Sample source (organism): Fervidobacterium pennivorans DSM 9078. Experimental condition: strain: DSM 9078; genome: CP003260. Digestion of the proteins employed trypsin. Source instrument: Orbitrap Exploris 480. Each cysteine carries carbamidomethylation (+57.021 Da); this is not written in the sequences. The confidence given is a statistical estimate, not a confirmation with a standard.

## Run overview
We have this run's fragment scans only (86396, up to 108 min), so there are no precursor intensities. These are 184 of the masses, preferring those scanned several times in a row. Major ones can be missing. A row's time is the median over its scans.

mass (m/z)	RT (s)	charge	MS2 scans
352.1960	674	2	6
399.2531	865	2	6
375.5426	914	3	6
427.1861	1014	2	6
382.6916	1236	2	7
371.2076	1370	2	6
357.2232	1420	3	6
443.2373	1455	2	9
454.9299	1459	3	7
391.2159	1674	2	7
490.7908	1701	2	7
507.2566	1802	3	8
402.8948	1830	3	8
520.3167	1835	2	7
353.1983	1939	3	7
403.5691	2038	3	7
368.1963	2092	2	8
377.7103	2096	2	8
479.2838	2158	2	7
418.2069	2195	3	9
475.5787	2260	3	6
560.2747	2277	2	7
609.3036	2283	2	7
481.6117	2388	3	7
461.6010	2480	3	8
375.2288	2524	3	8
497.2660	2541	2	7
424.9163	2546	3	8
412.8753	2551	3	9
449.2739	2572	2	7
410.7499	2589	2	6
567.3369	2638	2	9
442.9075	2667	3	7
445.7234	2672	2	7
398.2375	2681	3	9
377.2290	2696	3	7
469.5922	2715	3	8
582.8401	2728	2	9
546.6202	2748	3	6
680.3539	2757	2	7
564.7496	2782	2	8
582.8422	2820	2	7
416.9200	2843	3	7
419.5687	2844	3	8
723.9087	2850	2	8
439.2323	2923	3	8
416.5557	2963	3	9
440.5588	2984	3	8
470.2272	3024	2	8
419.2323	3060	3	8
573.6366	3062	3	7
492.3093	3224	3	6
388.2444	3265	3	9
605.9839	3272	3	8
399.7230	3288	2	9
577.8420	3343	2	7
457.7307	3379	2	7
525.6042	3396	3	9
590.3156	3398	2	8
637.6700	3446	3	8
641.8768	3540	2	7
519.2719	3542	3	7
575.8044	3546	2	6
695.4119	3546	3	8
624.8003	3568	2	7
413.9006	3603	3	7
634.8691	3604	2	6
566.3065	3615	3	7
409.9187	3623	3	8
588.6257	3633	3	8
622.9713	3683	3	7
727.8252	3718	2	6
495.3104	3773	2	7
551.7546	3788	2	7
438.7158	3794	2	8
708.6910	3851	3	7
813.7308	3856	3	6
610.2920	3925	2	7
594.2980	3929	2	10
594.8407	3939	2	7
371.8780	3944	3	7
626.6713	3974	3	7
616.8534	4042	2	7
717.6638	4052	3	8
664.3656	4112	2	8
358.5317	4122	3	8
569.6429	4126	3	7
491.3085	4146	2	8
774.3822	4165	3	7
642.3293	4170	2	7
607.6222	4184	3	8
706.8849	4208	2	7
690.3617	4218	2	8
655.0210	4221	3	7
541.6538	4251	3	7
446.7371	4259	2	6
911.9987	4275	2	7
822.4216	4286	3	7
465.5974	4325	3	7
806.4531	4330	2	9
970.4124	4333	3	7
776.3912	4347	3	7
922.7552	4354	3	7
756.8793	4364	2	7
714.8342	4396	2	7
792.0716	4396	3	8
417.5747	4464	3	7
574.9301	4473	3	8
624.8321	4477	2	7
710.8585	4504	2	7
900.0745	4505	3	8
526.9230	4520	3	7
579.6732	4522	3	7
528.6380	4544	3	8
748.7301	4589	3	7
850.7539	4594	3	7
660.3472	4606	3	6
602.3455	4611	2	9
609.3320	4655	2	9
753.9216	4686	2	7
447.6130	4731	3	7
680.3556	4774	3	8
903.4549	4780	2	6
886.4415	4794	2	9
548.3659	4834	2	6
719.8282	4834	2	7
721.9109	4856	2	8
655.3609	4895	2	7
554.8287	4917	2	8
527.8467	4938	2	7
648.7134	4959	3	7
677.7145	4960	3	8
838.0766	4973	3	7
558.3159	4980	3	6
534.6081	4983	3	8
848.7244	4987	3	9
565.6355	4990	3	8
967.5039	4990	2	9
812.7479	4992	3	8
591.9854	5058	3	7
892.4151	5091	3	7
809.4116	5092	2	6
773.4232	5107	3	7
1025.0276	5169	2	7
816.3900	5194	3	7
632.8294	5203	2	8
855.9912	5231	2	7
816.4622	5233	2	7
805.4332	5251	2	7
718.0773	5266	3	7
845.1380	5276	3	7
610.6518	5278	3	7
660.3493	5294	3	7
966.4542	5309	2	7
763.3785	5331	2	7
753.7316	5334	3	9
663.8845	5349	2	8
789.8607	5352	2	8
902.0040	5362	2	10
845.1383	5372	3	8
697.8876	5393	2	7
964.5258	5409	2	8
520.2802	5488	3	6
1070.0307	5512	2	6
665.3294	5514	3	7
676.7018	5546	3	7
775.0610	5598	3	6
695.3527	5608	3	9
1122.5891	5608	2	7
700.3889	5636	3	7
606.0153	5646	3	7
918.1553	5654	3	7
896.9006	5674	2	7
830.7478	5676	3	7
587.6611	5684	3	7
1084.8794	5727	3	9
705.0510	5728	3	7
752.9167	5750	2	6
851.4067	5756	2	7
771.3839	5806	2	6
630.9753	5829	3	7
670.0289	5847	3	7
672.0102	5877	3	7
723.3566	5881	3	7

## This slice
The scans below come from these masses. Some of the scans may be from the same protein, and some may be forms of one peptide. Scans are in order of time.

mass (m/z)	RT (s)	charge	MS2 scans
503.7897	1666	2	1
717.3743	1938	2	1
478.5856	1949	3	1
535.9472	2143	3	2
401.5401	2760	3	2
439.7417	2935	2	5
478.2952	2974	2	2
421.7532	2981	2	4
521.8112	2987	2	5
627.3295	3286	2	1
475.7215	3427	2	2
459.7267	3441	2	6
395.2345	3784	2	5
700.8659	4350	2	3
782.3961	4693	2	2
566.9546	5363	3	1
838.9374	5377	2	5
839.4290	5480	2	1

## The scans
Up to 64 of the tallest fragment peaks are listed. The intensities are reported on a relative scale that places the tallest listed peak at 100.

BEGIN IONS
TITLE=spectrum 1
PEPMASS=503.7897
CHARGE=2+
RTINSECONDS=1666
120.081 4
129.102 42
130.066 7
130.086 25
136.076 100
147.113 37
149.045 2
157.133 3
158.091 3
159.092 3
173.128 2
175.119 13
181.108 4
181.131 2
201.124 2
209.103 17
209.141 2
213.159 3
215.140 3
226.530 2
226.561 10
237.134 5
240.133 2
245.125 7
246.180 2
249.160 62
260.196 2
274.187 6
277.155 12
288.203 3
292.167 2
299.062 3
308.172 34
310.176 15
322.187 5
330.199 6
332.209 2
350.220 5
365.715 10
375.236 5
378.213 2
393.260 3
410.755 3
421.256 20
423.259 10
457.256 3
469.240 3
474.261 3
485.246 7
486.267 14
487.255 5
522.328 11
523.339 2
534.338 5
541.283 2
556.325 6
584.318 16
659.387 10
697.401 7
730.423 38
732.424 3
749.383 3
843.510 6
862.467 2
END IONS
Candidates, best first:
1. YIAHVIYK (99%)
Assignments: 147.113 -> y(1)+; 310.176 -> y(2)+; 423.259 -> y(3)+; 522.328 -> y(4)+; 659.387 -> y(5)+; 330.199 -> y(5)++; 730.423 -> y(6)+; 365.715 -> y(6)++; 843.510 -> y(7)+; 277.155 -> b(2)+; 485.246 -> b(4)+; 584.318 -> b(5)+; 697.401 -> b(6)+; 129.102 -> y(1)-H2O+; 130.086 -> y(1)-NH3+; 292.167 -> y(2)-H2O+; 249.160 -> a(2)+; 457.256 -> a(4)+; 556.325 -> a(5)+; 181.108 -> internal-AH-CO; 209.103 -> internal-AH; 209.141 -> internal-HV-CO; 213.159 -> internal-VI; 237.134 -> internal-HV; 308.172 -> internal-AHV; 322.187 -> internal-IAH; 350.220 -> internal-HVI; 421.256 -> internal-IAHV; 136.076 -> Imm-Y

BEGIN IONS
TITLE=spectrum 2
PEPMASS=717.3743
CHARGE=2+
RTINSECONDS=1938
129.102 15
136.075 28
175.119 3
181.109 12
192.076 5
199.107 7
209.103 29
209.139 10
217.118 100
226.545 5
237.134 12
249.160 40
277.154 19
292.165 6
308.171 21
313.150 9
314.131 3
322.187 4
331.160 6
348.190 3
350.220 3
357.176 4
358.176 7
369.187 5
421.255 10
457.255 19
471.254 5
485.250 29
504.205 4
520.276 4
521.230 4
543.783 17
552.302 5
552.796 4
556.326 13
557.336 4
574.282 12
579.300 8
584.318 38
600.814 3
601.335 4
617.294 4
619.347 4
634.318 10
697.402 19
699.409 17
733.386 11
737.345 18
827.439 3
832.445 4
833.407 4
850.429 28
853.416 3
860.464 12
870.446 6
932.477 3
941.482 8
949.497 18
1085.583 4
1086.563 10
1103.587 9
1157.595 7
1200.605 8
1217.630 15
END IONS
Against scan 1, the neutral mass is about 427.17 Da heavier. Shared peaks include that scan's b(2)+, b(4)+, b(5)+ and b(6)+. Moved by the same mass: that scan's y(1)+ to 574.282 (y(5)+ here), y(2)+ to 737.345 (y(6)+ here), y(3)+ to 850.429 (y(7)+ here), y(4)+ to 949.497 (y(8)+ here), y(5)+ to 1086.563 (y(9)+ here).
Candidates, best first:
1. YIAHVIYKDNPT (99%)
Assignments: 217.118 -> y(2)+; 331.160 -> y(3)+; 574.282 -> y(5)+; 737.345 -> y(6)+; 850.429 -> y(7)+; 949.497 -> y(8)+; 1086.563 -> y(9)+; 543.783 -> y(9)++; 1157.595 -> y(10)+; 579.300 -> y(10)++; 277.154 -> b(2)+; 348.190 -> b(3)+; 485.250 -> b(4)+; 584.318 -> b(5)+; 697.402 -> b(6)+; 860.464 -> b(7)+; 1103.587 -> b(9)+; 552.302 -> b(9)++; 1217.630 -> b(10)+; 199.107 -> y(2)-H2O+; 313.150 -> y(3)-H2O+; 314.131 -> y(3)-NH3+; 833.407 -> y(7)-NH3+; 932.477 -> y(8)-NH3+; 1085.583 -> b(9)-H2O+; 1200.605 -> b(10)-NH3+; 249.160 -> a(2)+; 457.255 -> a(4)+; 556.326 -> a(5)+; 181.109 -> internal-AH-CO; 209.103 -> internal-AH; 209.139 -> internal-HV-CO; 237.134 -> internal-HV; 292.165 -> internal-YK; 308.171 -> internal-AHV; 322.187 -> internal-IAH; 350.220 -> internal-HVI; 421.255 -> internal-IAHV; 520.276 -> internal-IYKD; 136.075 -> Imm-Y

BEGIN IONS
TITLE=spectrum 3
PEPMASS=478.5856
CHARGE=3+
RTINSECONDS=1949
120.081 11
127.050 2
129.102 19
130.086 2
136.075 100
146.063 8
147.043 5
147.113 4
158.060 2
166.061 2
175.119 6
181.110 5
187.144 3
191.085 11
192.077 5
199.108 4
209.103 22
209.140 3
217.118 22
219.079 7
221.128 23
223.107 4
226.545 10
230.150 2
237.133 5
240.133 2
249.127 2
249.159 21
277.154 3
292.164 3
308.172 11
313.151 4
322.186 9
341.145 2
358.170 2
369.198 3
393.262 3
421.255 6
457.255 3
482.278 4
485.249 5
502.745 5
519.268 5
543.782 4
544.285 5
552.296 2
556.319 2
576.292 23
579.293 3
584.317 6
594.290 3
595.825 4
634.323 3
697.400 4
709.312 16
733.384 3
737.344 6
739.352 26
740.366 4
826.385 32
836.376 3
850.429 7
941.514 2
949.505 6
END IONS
Same neutral mass as scan 2, at another charge and at about the same time. The peaks in common include that scan's b(5)+, b(6)+, b(9)++, y(2)+, y(6)+, y(7)+, y(8)+ and y(9)++.
Candidates, best first:
1. YIAHVIYKDNPT (99%)
Assignments: 217.118 -> y(2)+; 737.344 -> y(6)+; 850.429 -> y(7)+; 949.505 -> y(8)+; 543.782 -> y(9)++; 277.154 -> b(2)+; 485.249 -> b(4)+; 584.317 -> b(5)+; 697.400 -> b(6)+; 552.296 -> b(9)++; 199.108 -> y(2)-H2O+; 313.151 -> y(3)-H2O+; 249.159 -> a(2)+; 457.255 -> a(4)+; 556.319 -> a(5)+; 308.172 -> internal-AHV; 322.186 -> internal-IAH; 358.170 -> internal-KDN; 421.255 -> internal-IAHV; 136.075 -> Imm-Y; 544.285 -> y(9)++ 13C

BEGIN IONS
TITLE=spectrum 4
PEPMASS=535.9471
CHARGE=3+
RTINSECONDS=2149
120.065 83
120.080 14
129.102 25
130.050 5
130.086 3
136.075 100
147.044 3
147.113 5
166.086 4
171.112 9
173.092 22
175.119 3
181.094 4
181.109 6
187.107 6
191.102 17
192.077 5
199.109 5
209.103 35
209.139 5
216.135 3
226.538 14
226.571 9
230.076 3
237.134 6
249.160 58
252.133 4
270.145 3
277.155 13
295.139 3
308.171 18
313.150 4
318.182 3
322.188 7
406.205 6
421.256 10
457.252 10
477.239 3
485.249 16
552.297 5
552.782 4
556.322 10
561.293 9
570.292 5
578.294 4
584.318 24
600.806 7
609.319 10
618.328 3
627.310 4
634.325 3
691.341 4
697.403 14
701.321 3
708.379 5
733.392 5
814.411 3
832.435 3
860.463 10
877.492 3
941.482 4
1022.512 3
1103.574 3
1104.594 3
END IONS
Relative to scan 3, this peptide measures about 172.08 Da heavier. Shared peaks include that scan's b(2)+, b(4)+, b(5)+, b(6)+ and b(9)++. Moved by the same mass: that scan's y(7)+ to 1022.512 (y(9)+ here).
Candidates, best first:
1. YIAHVIYKDNPTAT (99%)
Assignments: 120.065 -> y(1)+; 191.102 -> y(2)+; 1022.512 -> y(9)+; 561.293 -> y(10)++; 277.155 -> b(2)+; 485.249 -> b(4)+; 584.318 -> b(5)+; 697.403 -> b(6)+; 860.463 -> b(7)+; 1103.574 -> b(9)+; 552.297 -> b(9)++; 609.319 -> b(10)++; 173.092 -> y(2)-H2O+; 552.782 -> y(10)-NH3++; 600.806 -> b(10)-NH3++; 249.160 -> a(2)+; 457.252 -> a(4)+; 556.322 -> a(5)+; 171.112 -> internal-PT-CO; 181.109 -> internal-AH-CO; 199.109 -> internal-PT; 209.103 -> internal-AH; 209.139 -> internal-HV-CO; 230.076 -> internal-DN; 237.134 -> internal-HV; 252.133 -> internal-PTA-H2O; 270.145 -> internal-PTA; 295.139 -> internal-NPT-H2O; 308.171 -> internal-AHV; 313.150 -> internal-NPT; 322.188 -> internal-IAH; 421.256 -> internal-IAHV; 136.075 -> Imm-Y

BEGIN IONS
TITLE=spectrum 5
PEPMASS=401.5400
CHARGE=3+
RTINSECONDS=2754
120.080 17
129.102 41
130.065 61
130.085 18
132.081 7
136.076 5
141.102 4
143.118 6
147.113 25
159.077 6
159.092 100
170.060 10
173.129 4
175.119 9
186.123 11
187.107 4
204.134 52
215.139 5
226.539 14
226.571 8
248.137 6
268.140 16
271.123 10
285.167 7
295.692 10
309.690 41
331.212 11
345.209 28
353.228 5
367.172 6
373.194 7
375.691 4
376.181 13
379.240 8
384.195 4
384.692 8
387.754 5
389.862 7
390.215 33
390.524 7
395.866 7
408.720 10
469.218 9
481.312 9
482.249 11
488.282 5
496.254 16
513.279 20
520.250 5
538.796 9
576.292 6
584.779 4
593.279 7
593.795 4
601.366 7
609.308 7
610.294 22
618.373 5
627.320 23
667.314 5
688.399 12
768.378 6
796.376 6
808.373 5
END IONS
Candidates, best first:
1. QRIDNWWGK (99%)
Assignments: 147.113 -> y(1)+; 204.134 -> y(2)+; 390.215 -> y(3)+; 576.292 -> y(4)+; 285.167 -> b(2)+; 513.279 -> b(4)+; 627.320 -> b(5)+; 129.102 -> y(1)-H2O+; 130.085 -> y(1)-NH3+; 186.123 -> y(2)-H2O+; 187.107 -> y(2)-NH3+; 268.140 -> b(2)-NH3+; 496.254 -> b(4)-NH3+; 248.137 -> b(4)-H2O++; 609.308 -> b(5)-H2O+; 610.294 -> b(5)-NH3+; 796.376 -> b(6)-NH3+; 395.866 -> p-NH3+++; 159.092 -> Imm-W

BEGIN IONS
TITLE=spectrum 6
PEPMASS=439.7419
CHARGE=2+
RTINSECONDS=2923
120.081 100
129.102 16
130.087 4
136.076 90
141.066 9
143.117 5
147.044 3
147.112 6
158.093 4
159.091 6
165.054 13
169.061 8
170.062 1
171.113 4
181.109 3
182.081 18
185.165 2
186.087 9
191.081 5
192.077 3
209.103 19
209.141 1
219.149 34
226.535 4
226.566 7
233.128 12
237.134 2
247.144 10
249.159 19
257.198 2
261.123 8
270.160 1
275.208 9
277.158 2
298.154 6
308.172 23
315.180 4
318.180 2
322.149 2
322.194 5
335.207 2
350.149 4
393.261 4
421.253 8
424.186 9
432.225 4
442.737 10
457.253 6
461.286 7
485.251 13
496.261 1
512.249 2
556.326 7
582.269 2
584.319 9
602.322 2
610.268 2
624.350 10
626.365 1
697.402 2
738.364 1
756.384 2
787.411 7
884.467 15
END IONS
Candidates, best first: unassigned

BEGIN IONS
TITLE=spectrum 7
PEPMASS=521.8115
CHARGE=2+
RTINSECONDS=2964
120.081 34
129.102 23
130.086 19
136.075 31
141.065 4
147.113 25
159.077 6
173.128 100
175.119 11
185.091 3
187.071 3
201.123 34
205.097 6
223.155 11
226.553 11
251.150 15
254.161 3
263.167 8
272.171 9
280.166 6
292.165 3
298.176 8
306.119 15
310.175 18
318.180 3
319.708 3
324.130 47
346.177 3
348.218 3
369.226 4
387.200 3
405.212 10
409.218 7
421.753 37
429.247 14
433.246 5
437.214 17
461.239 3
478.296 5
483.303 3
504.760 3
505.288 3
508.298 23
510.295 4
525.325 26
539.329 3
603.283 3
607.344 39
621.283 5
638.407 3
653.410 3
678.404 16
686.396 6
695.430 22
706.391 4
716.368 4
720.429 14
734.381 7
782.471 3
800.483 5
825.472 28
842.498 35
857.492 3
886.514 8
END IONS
Candidates, best first:
1. SIFGLPRPR (99%)
Assignments: 175.119 -> y(1)+; 272.171 -> y(2)+; 525.325 -> y(4)+; 263.167 -> y(4)++; 638.407 -> y(5)+; 319.708 -> y(5)++; 695.430 -> y(6)+; 348.218 -> y(6)++; 842.498 -> y(7)+; 421.753 -> y(7)++; 478.296 -> y(8)++; 201.123 -> b(2)+; 405.212 -> b(4)+; 254.161 -> y(2)-H2O+; 508.298 -> y(4)-NH3+; 678.404 -> y(6)-NH3+; 825.472 -> y(7)-NH3+; 387.200 -> b(4)-H2O+; 173.128 -> a(2)+; 205.097 -> internal-FG; 318.180 -> internal-IFG; 120.081 -> Imm-F

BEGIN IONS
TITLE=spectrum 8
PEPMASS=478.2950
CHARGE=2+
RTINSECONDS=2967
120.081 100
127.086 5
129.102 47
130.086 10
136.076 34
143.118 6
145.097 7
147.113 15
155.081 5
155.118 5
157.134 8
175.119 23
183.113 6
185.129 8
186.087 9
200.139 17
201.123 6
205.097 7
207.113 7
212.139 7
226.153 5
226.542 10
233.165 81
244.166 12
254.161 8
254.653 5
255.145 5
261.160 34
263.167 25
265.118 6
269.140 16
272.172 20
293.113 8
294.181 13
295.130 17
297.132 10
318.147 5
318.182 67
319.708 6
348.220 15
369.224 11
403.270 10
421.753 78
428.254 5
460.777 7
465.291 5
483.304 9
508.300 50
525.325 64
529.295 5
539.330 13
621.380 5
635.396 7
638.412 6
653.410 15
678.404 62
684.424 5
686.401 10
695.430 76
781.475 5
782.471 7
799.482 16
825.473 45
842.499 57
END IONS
Relative to scan 7, this peptide measures about 87.03 Da lighter. The peaks in common include that scan's y(4)+, y(4)++, y(5)+, y(5)++, y(6)+, y(6)++, y(7)+ and y(7)++. Moved by the same mass: scan 7's b(4)+ to 318.182 (b(3)+ here).
Candidates, best first:
1. IFGLPRPR (99%)
Assignments: 175.119 -> y(1)+; 272.172 -> y(2)+; 525.325 -> y(4)+; 263.167 -> y(4)++; 638.412 -> y(5)+; 319.708 -> y(5)++; 695.430 -> y(6)+; 348.220 -> y(6)++; 842.499 -> y(7)+; 421.753 -> y(7)++; 261.160 -> b(2)+; 318.182 -> b(3)+; 684.424 -> b(6)+; 781.475 -> b(7)+; 254.161 -> y(2)-H2O+; 255.145 -> y(2)-NH3+; 508.300 -> y(4)-NH3+; 254.653 -> y(4)-NH3++; 621.380 -> y(5)-NH3+; 678.404 -> y(6)-NH3+; 825.473 -> y(7)-NH3+; 233.165 -> a(2)+; 205.097 -> internal-FG; 120.081 -> Imm-F

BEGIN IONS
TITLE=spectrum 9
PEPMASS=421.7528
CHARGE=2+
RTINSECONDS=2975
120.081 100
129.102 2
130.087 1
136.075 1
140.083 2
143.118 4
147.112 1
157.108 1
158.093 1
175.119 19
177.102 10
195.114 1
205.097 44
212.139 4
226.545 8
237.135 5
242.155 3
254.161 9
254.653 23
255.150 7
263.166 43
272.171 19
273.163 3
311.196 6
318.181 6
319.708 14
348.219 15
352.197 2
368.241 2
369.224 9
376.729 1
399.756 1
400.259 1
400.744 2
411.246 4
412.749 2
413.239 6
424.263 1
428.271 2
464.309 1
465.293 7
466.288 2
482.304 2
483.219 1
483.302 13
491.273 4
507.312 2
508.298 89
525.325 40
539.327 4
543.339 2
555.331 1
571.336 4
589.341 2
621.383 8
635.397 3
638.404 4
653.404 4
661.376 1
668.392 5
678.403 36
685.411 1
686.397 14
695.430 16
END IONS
Against scan 8, this peptide measures about 113.08 Da lighter. The peaks in common include that scan's y(1)+, y(2)+, y(4)+, y(4)++, y(5)+, y(5)++, y(6)+ and y(6)++. Moved by the same mass: scan 8's b(3)+ to 205.097 (b(2)+ here), b(6)+ to 571.336 (b(5)+ here), b(7)+ to 668.392 (b(6)+ here).
Candidates, best first:
1. FGLPRPR (99%)
Assignments: 175.119 -> y(1)+; 272.171 -> y(2)+; 428.271 -> y(3)+; 525.325 -> y(4)+; 263.166 -> y(4)++; 638.404 -> y(5)+; 319.708 -> y(5)++; 695.430 -> y(6)+; 348.219 -> y(6)++; 205.097 -> b(2)+; 318.181 -> b(3)+; 571.336 -> b(5)+; 668.392 -> b(6)+; 157.108 -> y(1)-H2O+; 158.093 -> y(1)-NH3+; 254.161 -> y(2)-H2O+; 411.246 -> y(3)-NH3+; 507.312 -> y(4)-H2O+; 508.298 -> y(4)-NH3+; 254.653 -> y(4)-NH3++; 621.383 -> y(5)-NH3+; 311.196 -> y(5)-NH3++; 678.403 -> y(6)-NH3+; 177.102 -> a(2)+; 543.339 -> a(5)+; 412.749 -> p-H2O++; 413.239 -> p-NH3++; 424.263 -> internal-GLPR; 120.081 -> Imm-F

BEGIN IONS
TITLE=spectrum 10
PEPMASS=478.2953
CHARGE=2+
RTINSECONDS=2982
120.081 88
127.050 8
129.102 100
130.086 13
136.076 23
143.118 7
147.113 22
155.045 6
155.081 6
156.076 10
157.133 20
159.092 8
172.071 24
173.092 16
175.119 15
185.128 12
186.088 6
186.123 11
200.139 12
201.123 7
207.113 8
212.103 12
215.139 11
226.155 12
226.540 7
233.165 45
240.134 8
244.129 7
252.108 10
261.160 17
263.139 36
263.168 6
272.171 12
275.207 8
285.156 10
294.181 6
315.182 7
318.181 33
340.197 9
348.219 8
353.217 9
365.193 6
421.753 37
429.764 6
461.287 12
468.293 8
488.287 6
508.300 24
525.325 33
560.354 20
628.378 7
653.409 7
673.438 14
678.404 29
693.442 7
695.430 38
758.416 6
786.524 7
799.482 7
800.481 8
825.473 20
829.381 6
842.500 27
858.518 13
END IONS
Same precursor as scan 8 and at about the same time. Shared peaks include scan 8's y(1)+, y(2)+, y(4)+, y(4)++, y(6)+, y(6)++, y(7)+ and y(7)++.
Candidates, best first:
1. IFGLPRPR (99%)
Assignments: 175.119 -> y(1)+; 272.171 -> y(2)+; 525.325 -> y(4)+; 263.168 -> y(4)++; 695.430 -> y(6)+; 348.219 -> y(6)++; 842.500 -> y(7)+; 421.753 -> y(7)++; 261.160 -> b(2)+; 318.181 -> b(3)+; 508.300 -> y(4)-NH3+; 678.404 -> y(6)-NH3+; 825.473 -> y(7)-NH3+; 233.165 -> a(2)+; 120.081 -> Imm-F

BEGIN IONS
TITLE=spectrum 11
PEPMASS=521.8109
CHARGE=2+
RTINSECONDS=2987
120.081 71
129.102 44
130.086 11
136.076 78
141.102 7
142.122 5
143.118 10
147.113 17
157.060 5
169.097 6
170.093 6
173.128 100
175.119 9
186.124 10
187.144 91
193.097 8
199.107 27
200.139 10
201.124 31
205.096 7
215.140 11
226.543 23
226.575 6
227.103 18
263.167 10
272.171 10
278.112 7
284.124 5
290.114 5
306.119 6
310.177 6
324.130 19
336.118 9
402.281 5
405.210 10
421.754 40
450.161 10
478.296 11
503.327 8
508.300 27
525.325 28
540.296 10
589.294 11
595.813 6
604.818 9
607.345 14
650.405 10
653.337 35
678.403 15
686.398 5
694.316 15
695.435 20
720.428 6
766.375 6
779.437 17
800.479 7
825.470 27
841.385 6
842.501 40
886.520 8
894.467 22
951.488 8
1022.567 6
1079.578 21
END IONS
The same precursor as scan 7 and at about the same time. Shared peaks include that scan's y(1)+, y(2)+, y(4)+, y(4)++, y(6)+, y(7)+, y(7)++ and y(8)++.
Candidates, best first:
1. SIFGLPRPR (99%)
Assignments: 175.119 -> y(1)+; 272.171 -> y(2)+; 525.325 -> y(4)+; 263.167 -> y(4)++; 695.435 -> y(6)+; 842.501 -> y(7)+; 421.754 -> y(7)++; 478.296 -> y(8)++; 201.124 -> b(2)+; 405.210 -> b(4)+; 508.300 -> y(4)-NH3+; 678.403 -> y(6)-NH3+; 825.470 -> y(7)-NH3+; 173.128 -> a(2)+; 120.081 -> Imm-F

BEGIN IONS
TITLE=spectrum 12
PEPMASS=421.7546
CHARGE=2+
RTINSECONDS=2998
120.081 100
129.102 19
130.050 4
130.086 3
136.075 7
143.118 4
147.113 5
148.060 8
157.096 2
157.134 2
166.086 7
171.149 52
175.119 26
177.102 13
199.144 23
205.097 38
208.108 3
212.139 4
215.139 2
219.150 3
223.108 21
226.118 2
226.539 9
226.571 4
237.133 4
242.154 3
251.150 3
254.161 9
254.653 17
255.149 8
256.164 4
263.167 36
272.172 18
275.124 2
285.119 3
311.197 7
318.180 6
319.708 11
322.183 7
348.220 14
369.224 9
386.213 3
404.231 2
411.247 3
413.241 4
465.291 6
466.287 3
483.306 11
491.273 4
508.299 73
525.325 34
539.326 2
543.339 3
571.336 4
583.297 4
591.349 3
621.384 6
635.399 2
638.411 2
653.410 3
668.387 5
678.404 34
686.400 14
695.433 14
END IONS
The same precursor as scan 9 and at about the same time. The peaks in common include that scan's y(1)+, y(2)+, y(4)+, y(4)++, y(5)+, y(5)++, y(6)+ and y(6)++.
Candidates, best first:
1. FGLPRPR (95%)
Assignments: 175.119 -> y(1)+; 272.172 -> y(2)+; 525.325 -> y(4)+; 263.167 -> y(4)++; 638.411 -> y(5)+; 319.708 -> y(5)++; 695.433 -> y(6)+; 348.220 -> y(6)++; 205.097 -> b(2)+; 318.180 -> b(3)+; 571.336 -> b(5)+; 668.387 -> b(6)+; 254.161 -> y(2)-H2O+; 411.247 -> y(3)-NH3+; 508.299 -> y(4)-NH3+; 254.653 -> y(4)-NH3++; 621.384 -> y(5)-NH3+; 311.197 -> y(5)-NH3++; 678.404 -> y(6)-NH3+; 177.102 -> a(2)+; 543.339 -> a(5)+; 413.241 -> p-NH3++; 120.081 -> Imm-F

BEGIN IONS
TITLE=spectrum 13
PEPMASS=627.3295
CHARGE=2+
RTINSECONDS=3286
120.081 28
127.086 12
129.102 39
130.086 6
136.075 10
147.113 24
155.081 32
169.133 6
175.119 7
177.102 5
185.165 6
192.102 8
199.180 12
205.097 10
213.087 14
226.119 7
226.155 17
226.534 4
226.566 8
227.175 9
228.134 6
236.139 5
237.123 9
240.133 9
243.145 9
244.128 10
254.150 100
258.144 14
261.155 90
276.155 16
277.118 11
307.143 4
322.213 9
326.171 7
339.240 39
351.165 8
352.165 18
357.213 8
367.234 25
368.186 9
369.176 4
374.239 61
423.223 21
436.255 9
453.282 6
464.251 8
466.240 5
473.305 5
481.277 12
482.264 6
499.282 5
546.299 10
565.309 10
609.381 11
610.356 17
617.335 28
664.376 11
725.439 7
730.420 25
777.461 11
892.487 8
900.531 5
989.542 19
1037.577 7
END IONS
Candidates, best first:
1. YTPDIVVYQR (90%)
Assignments: 175.119 -> y(1)+; 466.240 -> y(3)+; 565.309 -> y(4)+; 664.376 -> y(5)+; 777.461 -> y(6)+; 892.487 -> y(7)+; 989.542 -> y(8)+; 237.123 -> a(2)+; 136.075 -> Imm-Y

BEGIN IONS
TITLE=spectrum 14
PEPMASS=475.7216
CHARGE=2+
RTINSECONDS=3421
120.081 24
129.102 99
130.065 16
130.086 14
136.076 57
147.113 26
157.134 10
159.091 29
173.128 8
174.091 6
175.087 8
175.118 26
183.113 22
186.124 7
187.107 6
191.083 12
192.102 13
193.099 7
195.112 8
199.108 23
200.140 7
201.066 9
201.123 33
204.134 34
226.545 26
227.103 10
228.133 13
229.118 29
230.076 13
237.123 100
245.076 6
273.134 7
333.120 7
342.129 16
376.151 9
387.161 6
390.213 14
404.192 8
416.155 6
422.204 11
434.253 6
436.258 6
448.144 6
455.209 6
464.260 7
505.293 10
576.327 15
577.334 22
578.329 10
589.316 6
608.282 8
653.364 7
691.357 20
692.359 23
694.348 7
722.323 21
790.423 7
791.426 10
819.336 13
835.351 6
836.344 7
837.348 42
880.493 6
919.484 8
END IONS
Candidates, best first:
1. IDNWW(diox)GK (50%)
2. IDNW(diox)WGK (35%)
Assignments (best match): 147.113 -> y(1)+; 204.134 -> y(2)+; 422.204 -> y(3)+; 608.282 -> y(4)+; 722.323 -> y(5)+; 837.348 -> y(6)+; 229.118 -> b(2)+; 129.102 -> y(1)-H2O+; 130.086 -> y(1)-NH3+; 186.124 -> y(2)-H2O+; 187.107 -> y(2)-NH3+; 404.192 -> y(3)-H2O+; 819.336 -> y(6)-H2O+; 201.123 -> a(2)+; 416.155 -> internal-DNW; 159.091 -> Imm-W

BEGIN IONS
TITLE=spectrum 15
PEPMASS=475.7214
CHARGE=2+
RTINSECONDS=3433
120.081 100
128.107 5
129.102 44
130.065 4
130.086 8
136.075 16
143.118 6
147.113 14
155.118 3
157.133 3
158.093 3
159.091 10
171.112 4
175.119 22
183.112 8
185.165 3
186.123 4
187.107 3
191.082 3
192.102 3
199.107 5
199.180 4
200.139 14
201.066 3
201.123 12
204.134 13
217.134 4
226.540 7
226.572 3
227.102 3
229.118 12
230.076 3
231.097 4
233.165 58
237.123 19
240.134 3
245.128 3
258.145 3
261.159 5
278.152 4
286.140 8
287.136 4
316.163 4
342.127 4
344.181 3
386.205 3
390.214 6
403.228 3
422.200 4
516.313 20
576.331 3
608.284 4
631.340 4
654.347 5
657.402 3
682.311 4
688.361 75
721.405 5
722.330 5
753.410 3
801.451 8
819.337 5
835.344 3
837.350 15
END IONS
Relative to scan 5, the neutral mass is about 252.17 Da lighter. Shared peaks include scan 5's y(1)+, y(2)+ and y(3)+.
Candidates, best first:
1. IDNW(diox)WGK (60%)
2. IDNWW(diox)GK (30%)
Assignments (best match): 147.113 -> y(1)+; 204.134 -> y(2)+; 390.214 -> y(3)+; 608.284 -> y(4)+; 722.330 -> y(5)+; 837.350 -> y(6)+; 229.118 -> b(2)+; 129.102 -> y(1)-H2O+; 130.086 -> y(1)-NH3+; 186.123 -> y(2)-H2O+; 187.107 -> y(2)-NH3+; 819.337 -> y(6)-H2O+; 201.123 -> a(2)+; 159.091 -> Imm-W

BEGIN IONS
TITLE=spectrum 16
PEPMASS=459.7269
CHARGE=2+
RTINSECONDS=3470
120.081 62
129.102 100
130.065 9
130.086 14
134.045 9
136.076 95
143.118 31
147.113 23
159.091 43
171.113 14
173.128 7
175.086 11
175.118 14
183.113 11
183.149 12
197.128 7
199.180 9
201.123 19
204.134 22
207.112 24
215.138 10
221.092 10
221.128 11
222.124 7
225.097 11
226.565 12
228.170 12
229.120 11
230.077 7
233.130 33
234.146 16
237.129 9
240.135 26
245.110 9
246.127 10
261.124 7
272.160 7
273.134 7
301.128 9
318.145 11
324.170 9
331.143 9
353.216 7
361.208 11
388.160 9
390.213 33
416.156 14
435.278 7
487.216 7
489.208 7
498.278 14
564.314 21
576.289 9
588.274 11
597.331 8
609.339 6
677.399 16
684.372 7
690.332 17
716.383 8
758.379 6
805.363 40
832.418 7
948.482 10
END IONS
Against scan 5, this peptide measures about 284.16 Da lighter. Recurring here: that scan's y(1)+, y(2)+, y(3)+ and y(4)+. Moved by the same mass: that scan's b(4)+ to 229.120 (b(2)+ here).
Candidates, best first:
1. IDNWWGK (99%)
Assignments: 147.113 -> y(1)+; 204.134 -> y(2)+; 390.213 -> y(3)+; 576.289 -> y(4)+; 690.332 -> y(5)+; 805.363 -> y(6)+; 229.120 -> b(2)+; 129.102 -> y(1)-H2O+; 130.086 -> y(1)-NH3+; 201.123 -> a(2)+; 416.156 -> internal-DNW; 159.091 -> Imm-W

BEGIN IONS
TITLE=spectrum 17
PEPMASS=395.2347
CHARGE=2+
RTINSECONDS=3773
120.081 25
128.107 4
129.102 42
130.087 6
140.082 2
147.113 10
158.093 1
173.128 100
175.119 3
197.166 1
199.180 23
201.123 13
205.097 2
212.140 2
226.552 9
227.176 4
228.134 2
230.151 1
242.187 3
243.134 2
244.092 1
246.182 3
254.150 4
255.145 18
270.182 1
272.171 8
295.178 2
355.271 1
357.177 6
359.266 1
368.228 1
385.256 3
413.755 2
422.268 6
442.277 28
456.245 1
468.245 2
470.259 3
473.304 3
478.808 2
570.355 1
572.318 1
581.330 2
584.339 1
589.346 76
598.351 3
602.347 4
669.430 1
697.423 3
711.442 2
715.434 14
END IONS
Compared with scan 11, this peptide measures about 253.15 Da lighter. Recurring here: that scan's b(2)+, y(1)+ and y(2)+. Shifted by that mass, divided by the ion's charge: scan 11's y(6)+ to 442.277 (y(4)+ here), y(7)+ to 589.346 (y(5)+ here), y(7)++ to 295.178 (y(5)++ here).
Candidates, best first:
1. SIFGLPR (99%)
Assignments: 175.119 -> y(1)+; 272.171 -> y(2)+; 385.256 -> y(3)+; 442.277 -> y(4)+; 589.346 -> y(5)+; 295.178 -> y(5)++; 201.123 -> b(2)+; 158.093 -> y(1)-NH3+; 255.145 -> y(2)-NH3+; 368.228 -> y(3)-NH3+; 572.318 -> y(5)-NH3+; 173.128 -> a(2)+; 205.097 -> internal-FG; 120.081 -> Imm-F

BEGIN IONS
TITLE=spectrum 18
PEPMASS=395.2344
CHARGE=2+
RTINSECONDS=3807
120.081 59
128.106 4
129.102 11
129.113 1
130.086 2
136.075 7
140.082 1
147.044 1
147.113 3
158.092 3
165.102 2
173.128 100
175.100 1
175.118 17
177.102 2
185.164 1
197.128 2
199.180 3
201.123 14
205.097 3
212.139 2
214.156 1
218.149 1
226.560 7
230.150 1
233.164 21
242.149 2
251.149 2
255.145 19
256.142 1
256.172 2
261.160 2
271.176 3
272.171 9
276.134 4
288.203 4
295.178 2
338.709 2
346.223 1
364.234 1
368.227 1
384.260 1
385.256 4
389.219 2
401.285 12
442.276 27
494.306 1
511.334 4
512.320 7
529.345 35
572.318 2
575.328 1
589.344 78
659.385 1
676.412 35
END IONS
Same precursor as scan 17. Recurring here: that scan's b(2)+, y(1)+, y(2)+, y(3)+, y(4)+, y(5)+ and y(5)++.
Candidates, best first:
1. SIFGLPR (98%)
Assignments: 175.118 -> y(1)+; 272.171 -> y(2)+; 385.256 -> y(3)+; 442.276 -> y(4)+; 589.344 -> y(5)+; 295.178 -> y(5)++; 201.123 -> b(2)+; 158.092 -> y(1)-NH3+; 255.145 -> y(2)-NH3+; 368.227 -> y(3)-NH3+; 572.318 -> y(5)-NH3+; 173.128 -> a(2)+; 177.102 -> internal-FG-CO; 205.097 -> internal-FG; 233.164 -> internal-IF-CO; 261.160 -> internal-IF; 120.081 -> Imm-F; 129.113 -> Imm-R

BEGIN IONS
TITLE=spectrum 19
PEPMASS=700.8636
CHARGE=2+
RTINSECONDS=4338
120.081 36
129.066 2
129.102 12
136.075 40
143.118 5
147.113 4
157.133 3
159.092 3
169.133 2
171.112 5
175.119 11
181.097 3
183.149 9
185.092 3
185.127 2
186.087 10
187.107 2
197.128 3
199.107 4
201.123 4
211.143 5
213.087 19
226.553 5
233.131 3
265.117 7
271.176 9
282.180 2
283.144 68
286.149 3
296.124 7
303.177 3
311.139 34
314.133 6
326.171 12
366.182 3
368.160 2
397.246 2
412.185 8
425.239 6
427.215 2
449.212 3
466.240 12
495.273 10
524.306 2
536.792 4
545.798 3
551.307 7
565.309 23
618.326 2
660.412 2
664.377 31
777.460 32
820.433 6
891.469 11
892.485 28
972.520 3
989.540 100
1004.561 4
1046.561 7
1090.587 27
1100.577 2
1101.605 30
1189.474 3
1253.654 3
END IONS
Relative to scan 13, the neutral mass is about 147.07 Da heavier. Recurring here: that scan's y(1)+, y(3)+, y(4)+, y(5)+, y(6)+, y(7)+ and y(8)+.
Candidates, best first:
1. FYTPDIVVYQR (99%)
Assignments: 175.119 -> y(1)+; 303.177 -> y(2)+; 466.240 -> y(3)+; 565.309 -> y(4)+; 664.377 -> y(5)+; 777.460 -> y(6)+; 892.485 -> y(7)+; 989.540 -> y(8)+; 495.273 -> y(8)++; 1090.587 -> y(9)+; 545.798 -> y(9)++; 1253.654 -> y(10)+; 311.139 -> b(2)+; 412.185 -> b(3)+; 286.149 -> y(2)-NH3+; 449.212 -> y(3)-NH3+; 972.520 -> y(8)-NH3+; 536.792 -> y(9)-H2O++; 618.326 -> y(10)-H2O++; 283.144 -> a(2)+; 171.112 -> internal-TP-CO; 181.097 -> internal-TP-H2O; 185.092 -> internal-PD-CO; 199.107 -> internal-TP; 213.087 -> internal-PD; 265.117 -> internal-YT; 296.124 -> internal-TPD-H2O; 314.133 -> internal-TPD; 326.171 -> internal-PDI; 425.239 -> internal-PDIV; 427.215 -> internal-TPDI; 524.306 -> internal-PDIVV; 120.081 -> Imm-F; 136.075 -> Imm-Y

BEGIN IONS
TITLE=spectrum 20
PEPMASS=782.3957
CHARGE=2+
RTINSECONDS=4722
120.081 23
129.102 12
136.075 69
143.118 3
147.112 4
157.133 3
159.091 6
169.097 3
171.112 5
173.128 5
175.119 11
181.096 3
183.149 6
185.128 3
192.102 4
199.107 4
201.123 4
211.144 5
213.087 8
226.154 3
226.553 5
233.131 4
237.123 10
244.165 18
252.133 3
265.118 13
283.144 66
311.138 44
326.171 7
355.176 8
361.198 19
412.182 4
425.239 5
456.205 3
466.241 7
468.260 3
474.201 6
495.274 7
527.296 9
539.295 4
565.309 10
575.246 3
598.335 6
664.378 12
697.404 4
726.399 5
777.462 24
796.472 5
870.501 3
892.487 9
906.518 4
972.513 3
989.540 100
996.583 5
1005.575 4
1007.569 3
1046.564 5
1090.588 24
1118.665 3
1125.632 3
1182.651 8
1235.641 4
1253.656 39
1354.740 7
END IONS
Compared with scan 19, the neutral mass is about 163.06 Da heavier. The peaks in common include that scan's y(4)+, y(5)+, y(6)+, y(7)+, y(8)+, y(8)++, y(9)+ and y(10)+. Shifted by that mass: scan 19's b(2)+ to 474.201 (b(3)+ here), b(3)+ to 575.246 (b(4)+ here).
Candidates, best first:
1. YFYTPDIVVYQR (99%)
Assignments: 175.119 -> y(1)+; 466.241 -> y(3)+; 565.309 -> y(4)+; 664.378 -> y(5)+; 777.462 -> y(6)+; 892.487 -> y(7)+; 989.540 -> y(8)+; 495.274 -> y(8)++; 1090.588 -> y(9)+; 1253.656 -> y(10)+; 311.138 -> b(2)+; 474.201 -> b(3)+; 575.246 -> b(4)+; 972.513 -> y(8)-NH3+; 1235.641 -> y(10)-H2O+; 283.144 -> a(2)+; 171.112 -> internal-TP-CO; 181.096 -> internal-TP-H2O; 199.107 -> internal-TP; 213.087 -> internal-PD; 237.123 -> internal-YT-CO; 265.118 -> internal-YT; 326.171 -> internal-PDI; 425.239 -> internal-PDIV; 120.081 -> Imm-F; 136.075 -> Imm-Y

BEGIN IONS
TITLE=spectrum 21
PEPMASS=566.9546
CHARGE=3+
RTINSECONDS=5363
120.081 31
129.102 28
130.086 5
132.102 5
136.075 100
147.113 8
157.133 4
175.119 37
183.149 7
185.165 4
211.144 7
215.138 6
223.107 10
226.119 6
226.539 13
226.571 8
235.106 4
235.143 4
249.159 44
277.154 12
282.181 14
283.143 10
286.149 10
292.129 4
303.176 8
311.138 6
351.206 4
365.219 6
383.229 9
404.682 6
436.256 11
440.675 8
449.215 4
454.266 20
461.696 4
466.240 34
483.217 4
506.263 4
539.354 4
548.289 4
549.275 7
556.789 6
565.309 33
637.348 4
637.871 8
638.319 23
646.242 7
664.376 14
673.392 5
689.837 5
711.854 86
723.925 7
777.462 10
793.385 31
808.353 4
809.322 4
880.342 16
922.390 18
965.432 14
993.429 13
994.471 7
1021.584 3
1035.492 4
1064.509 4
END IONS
Relative to scan 20, the neutral mass is about 135.07 Da heavier. Recurring here: scan 20's y(1)+, y(3)+, y(4)+, y(5)+ and y(6)+.
Candidates, best first:
1. LYFYTPDIVVYQR with a sodium ion in place of a proton (+21.982 Da); the site is not settled (90%)
Assignments: 175.119 -> y(1)+; 303.176 -> y(2)+; 466.240 -> y(3)+; 565.309 -> y(4)+; 664.376 -> y(5)+; 777.462 -> y(6)+; 506.263 -> y(8)++; 556.789 -> y(9)++; 638.319 -> y(10)++; 711.854 -> y(11)++; 793.385 -> y(12)++; 277.154 -> b(2)+; 922.390 -> b(7)+; 286.149 -> y(2)-NH3+; 449.215 -> y(3)-NH3+; 249.159 -> a(2)+; 283.143 -> internal-YF-CO; 292.129 -> internal-YQ; 311.138 -> internal-YF; 120.081 -> Imm-F; 136.075 -> Imm-Y

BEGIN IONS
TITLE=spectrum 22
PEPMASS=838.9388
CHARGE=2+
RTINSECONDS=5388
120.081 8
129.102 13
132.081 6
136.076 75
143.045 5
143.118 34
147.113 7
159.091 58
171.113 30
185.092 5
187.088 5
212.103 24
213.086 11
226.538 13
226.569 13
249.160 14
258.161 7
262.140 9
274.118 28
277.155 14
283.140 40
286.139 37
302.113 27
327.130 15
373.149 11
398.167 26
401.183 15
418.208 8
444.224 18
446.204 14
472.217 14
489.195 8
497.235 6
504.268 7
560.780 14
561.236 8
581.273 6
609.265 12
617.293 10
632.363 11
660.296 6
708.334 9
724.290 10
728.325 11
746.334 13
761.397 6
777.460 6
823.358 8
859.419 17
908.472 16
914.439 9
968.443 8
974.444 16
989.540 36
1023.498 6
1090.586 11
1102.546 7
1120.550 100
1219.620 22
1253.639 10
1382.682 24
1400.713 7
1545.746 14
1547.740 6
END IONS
Compared with scan 20, this peptide measures about 113.09 Da heavier. Recurring here: scan 20's y(6)+, y(8)+, y(9)+ and y(10)+.
Candidates, best first:
1. LYFYTPDIVVYQR (90%)
Assignments: 777.460 -> y(6)+; 989.540 -> y(8)+; 1090.586 -> y(9)+; 1253.639 -> y(10)+; 1400.713 -> y(11)+; 277.155 -> b(2)+; 249.160 -> a(2)+; 120.081 -> Imm-F; 136.076 -> Imm-Y
Probable second peptide in the scan: VADWVDPNAYYVPDFEKEIDK, charge 3, m/z 838.40; its peaks: 147.113 -> y(1)+; 171.113 -> b(2)+; 262.140 -> y(2)+; 286.139 -> b(3)+; 472.217 -> b(4)+; 504.268 -> y(4)+; 632.363 -> y(5)+; 761.397 -> y(6)+; 908.472 -> y(7)+; 968.443 -> b(9)+; 1023.498 -> y(8)+; 1120.550 -> y(9)+; 1219.620 -> y(10)+; 1382.682 -> y(11)+; 1545.746 -> y(12)+

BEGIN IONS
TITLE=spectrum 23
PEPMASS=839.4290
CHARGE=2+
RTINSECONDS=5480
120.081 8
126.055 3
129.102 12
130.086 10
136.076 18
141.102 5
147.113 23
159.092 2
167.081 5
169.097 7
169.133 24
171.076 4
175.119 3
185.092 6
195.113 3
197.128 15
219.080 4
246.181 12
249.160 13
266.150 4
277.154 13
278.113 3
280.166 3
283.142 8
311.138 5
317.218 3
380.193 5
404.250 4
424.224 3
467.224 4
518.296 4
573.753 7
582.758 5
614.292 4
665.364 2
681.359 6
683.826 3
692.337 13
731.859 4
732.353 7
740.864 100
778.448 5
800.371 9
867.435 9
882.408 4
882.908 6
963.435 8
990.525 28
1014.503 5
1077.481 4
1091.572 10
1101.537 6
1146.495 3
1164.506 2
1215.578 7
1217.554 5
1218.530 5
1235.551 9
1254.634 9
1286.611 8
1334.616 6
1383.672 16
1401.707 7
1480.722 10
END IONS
Relative to scan 22, this peptide measures about 0.98 Da heavier. The peaks in common include scan 22's b(2)+. Moved by the same mass: that scan's y(6)+ to 778.448, y(8)+ to 990.525, y(9)+ to 1091.572, y(10)+ to 1254.634, y(11)+ to 1401.707.
Candidates, best first:
1. LYFYTPDIVVYQ(deam)R (98%)
Assignments: 175.119 -> y(1)+; 467.224 -> y(3)+; 665.364 -> y(5)+; 778.448 -> y(6)+; 990.525 -> y(8)+; 1091.572 -> y(9)+; 1254.634 -> y(10)+; 1401.707 -> y(11)+; 277.154 -> b(2)+; 424.224 -> b(3)+; 882.408 -> b(7)-H2O+; 249.160 -> a(2)+; 120.081 -> Imm-F; 136.076 -> Imm-Y

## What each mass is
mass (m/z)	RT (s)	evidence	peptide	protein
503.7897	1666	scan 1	YIAHVIYK	ABC-type dipeptide transport system, periplasmic component (H9UAK6)
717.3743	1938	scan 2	YIAHVIYKDNPT	ABC-type dipeptide transport system, periplasmic component (H9UAK6)
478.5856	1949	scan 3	YIAHVIYKDNPT	ABC-type dipeptide transport system, periplasmic component (H9UAK6)
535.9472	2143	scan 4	YIAHVIYKDNPTAT	ABC-type dipeptide transport system, periplasmic component (H9UAK6)
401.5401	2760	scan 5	QRIDNWWGK	ABC-type dipeptide transport system, periplasmic component (H9UAK6)
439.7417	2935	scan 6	not assigned	-
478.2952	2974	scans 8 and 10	IFGLPRPR	ABC-type dipeptide transport system, periplasmic component (H9UAK6)
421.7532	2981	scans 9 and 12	FGLPRPR	ABC-type dipeptide transport system, periplasmic component (H9UAK6)
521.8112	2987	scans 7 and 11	SIFGLPRPR	ABC-type dipeptide transport system, periplasmic component (H9UAK6)
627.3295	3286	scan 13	YTPDIVVYQR	ABC-type dipeptide transport system, periplasmic component (H9UAK6)
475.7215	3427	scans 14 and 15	IDNW(diox)WGK (site uncertain)	ABC-type dipeptide transport system, periplasmic component (H9UAK6)
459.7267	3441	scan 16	IDNWWGK	ABC-type dipeptide transport system, periplasmic component (H9UAK6)
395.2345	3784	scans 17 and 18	SIFGLPR	ABC-type dipeptide transport system, periplasmic component (H9UAK6)
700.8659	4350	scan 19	FYTPDIVVYQR	ABC-type dipeptide transport system, periplasmic component (H9UAK6)
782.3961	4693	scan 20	YFYTPDIVVYQR	ABC-type dipeptide transport system, periplasmic component (H9UAK6)
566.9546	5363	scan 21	LYFYTPDIVVYQR with a sodium ion in place of a proton (+21.982 Da); the site is not settled	ABC-type dipeptide transport system, periplasmic component (H9UAK6)
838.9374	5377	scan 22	LYFYTPDIVVYQR	ABC-type dipeptide transport system, periplasmic component (H9UAK6)
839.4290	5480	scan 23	LYFYTPDIVVYQ(deam)R	ABC-type dipeptide transport system, periplasmic component (H9UAK6)

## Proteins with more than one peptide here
- Scans 1, 2, 3, 4, 5, 7, 8, 9, 10, 11, 12, 13, 14, 15, 16, 17, 18, 19, 20, 21, 22 and 23: 13 peptides of ABC-type dipeptide transport system, periplasmic component (Ferpe_0409, H9UAK6). These scans cover residues 199-241 of its 604 residues.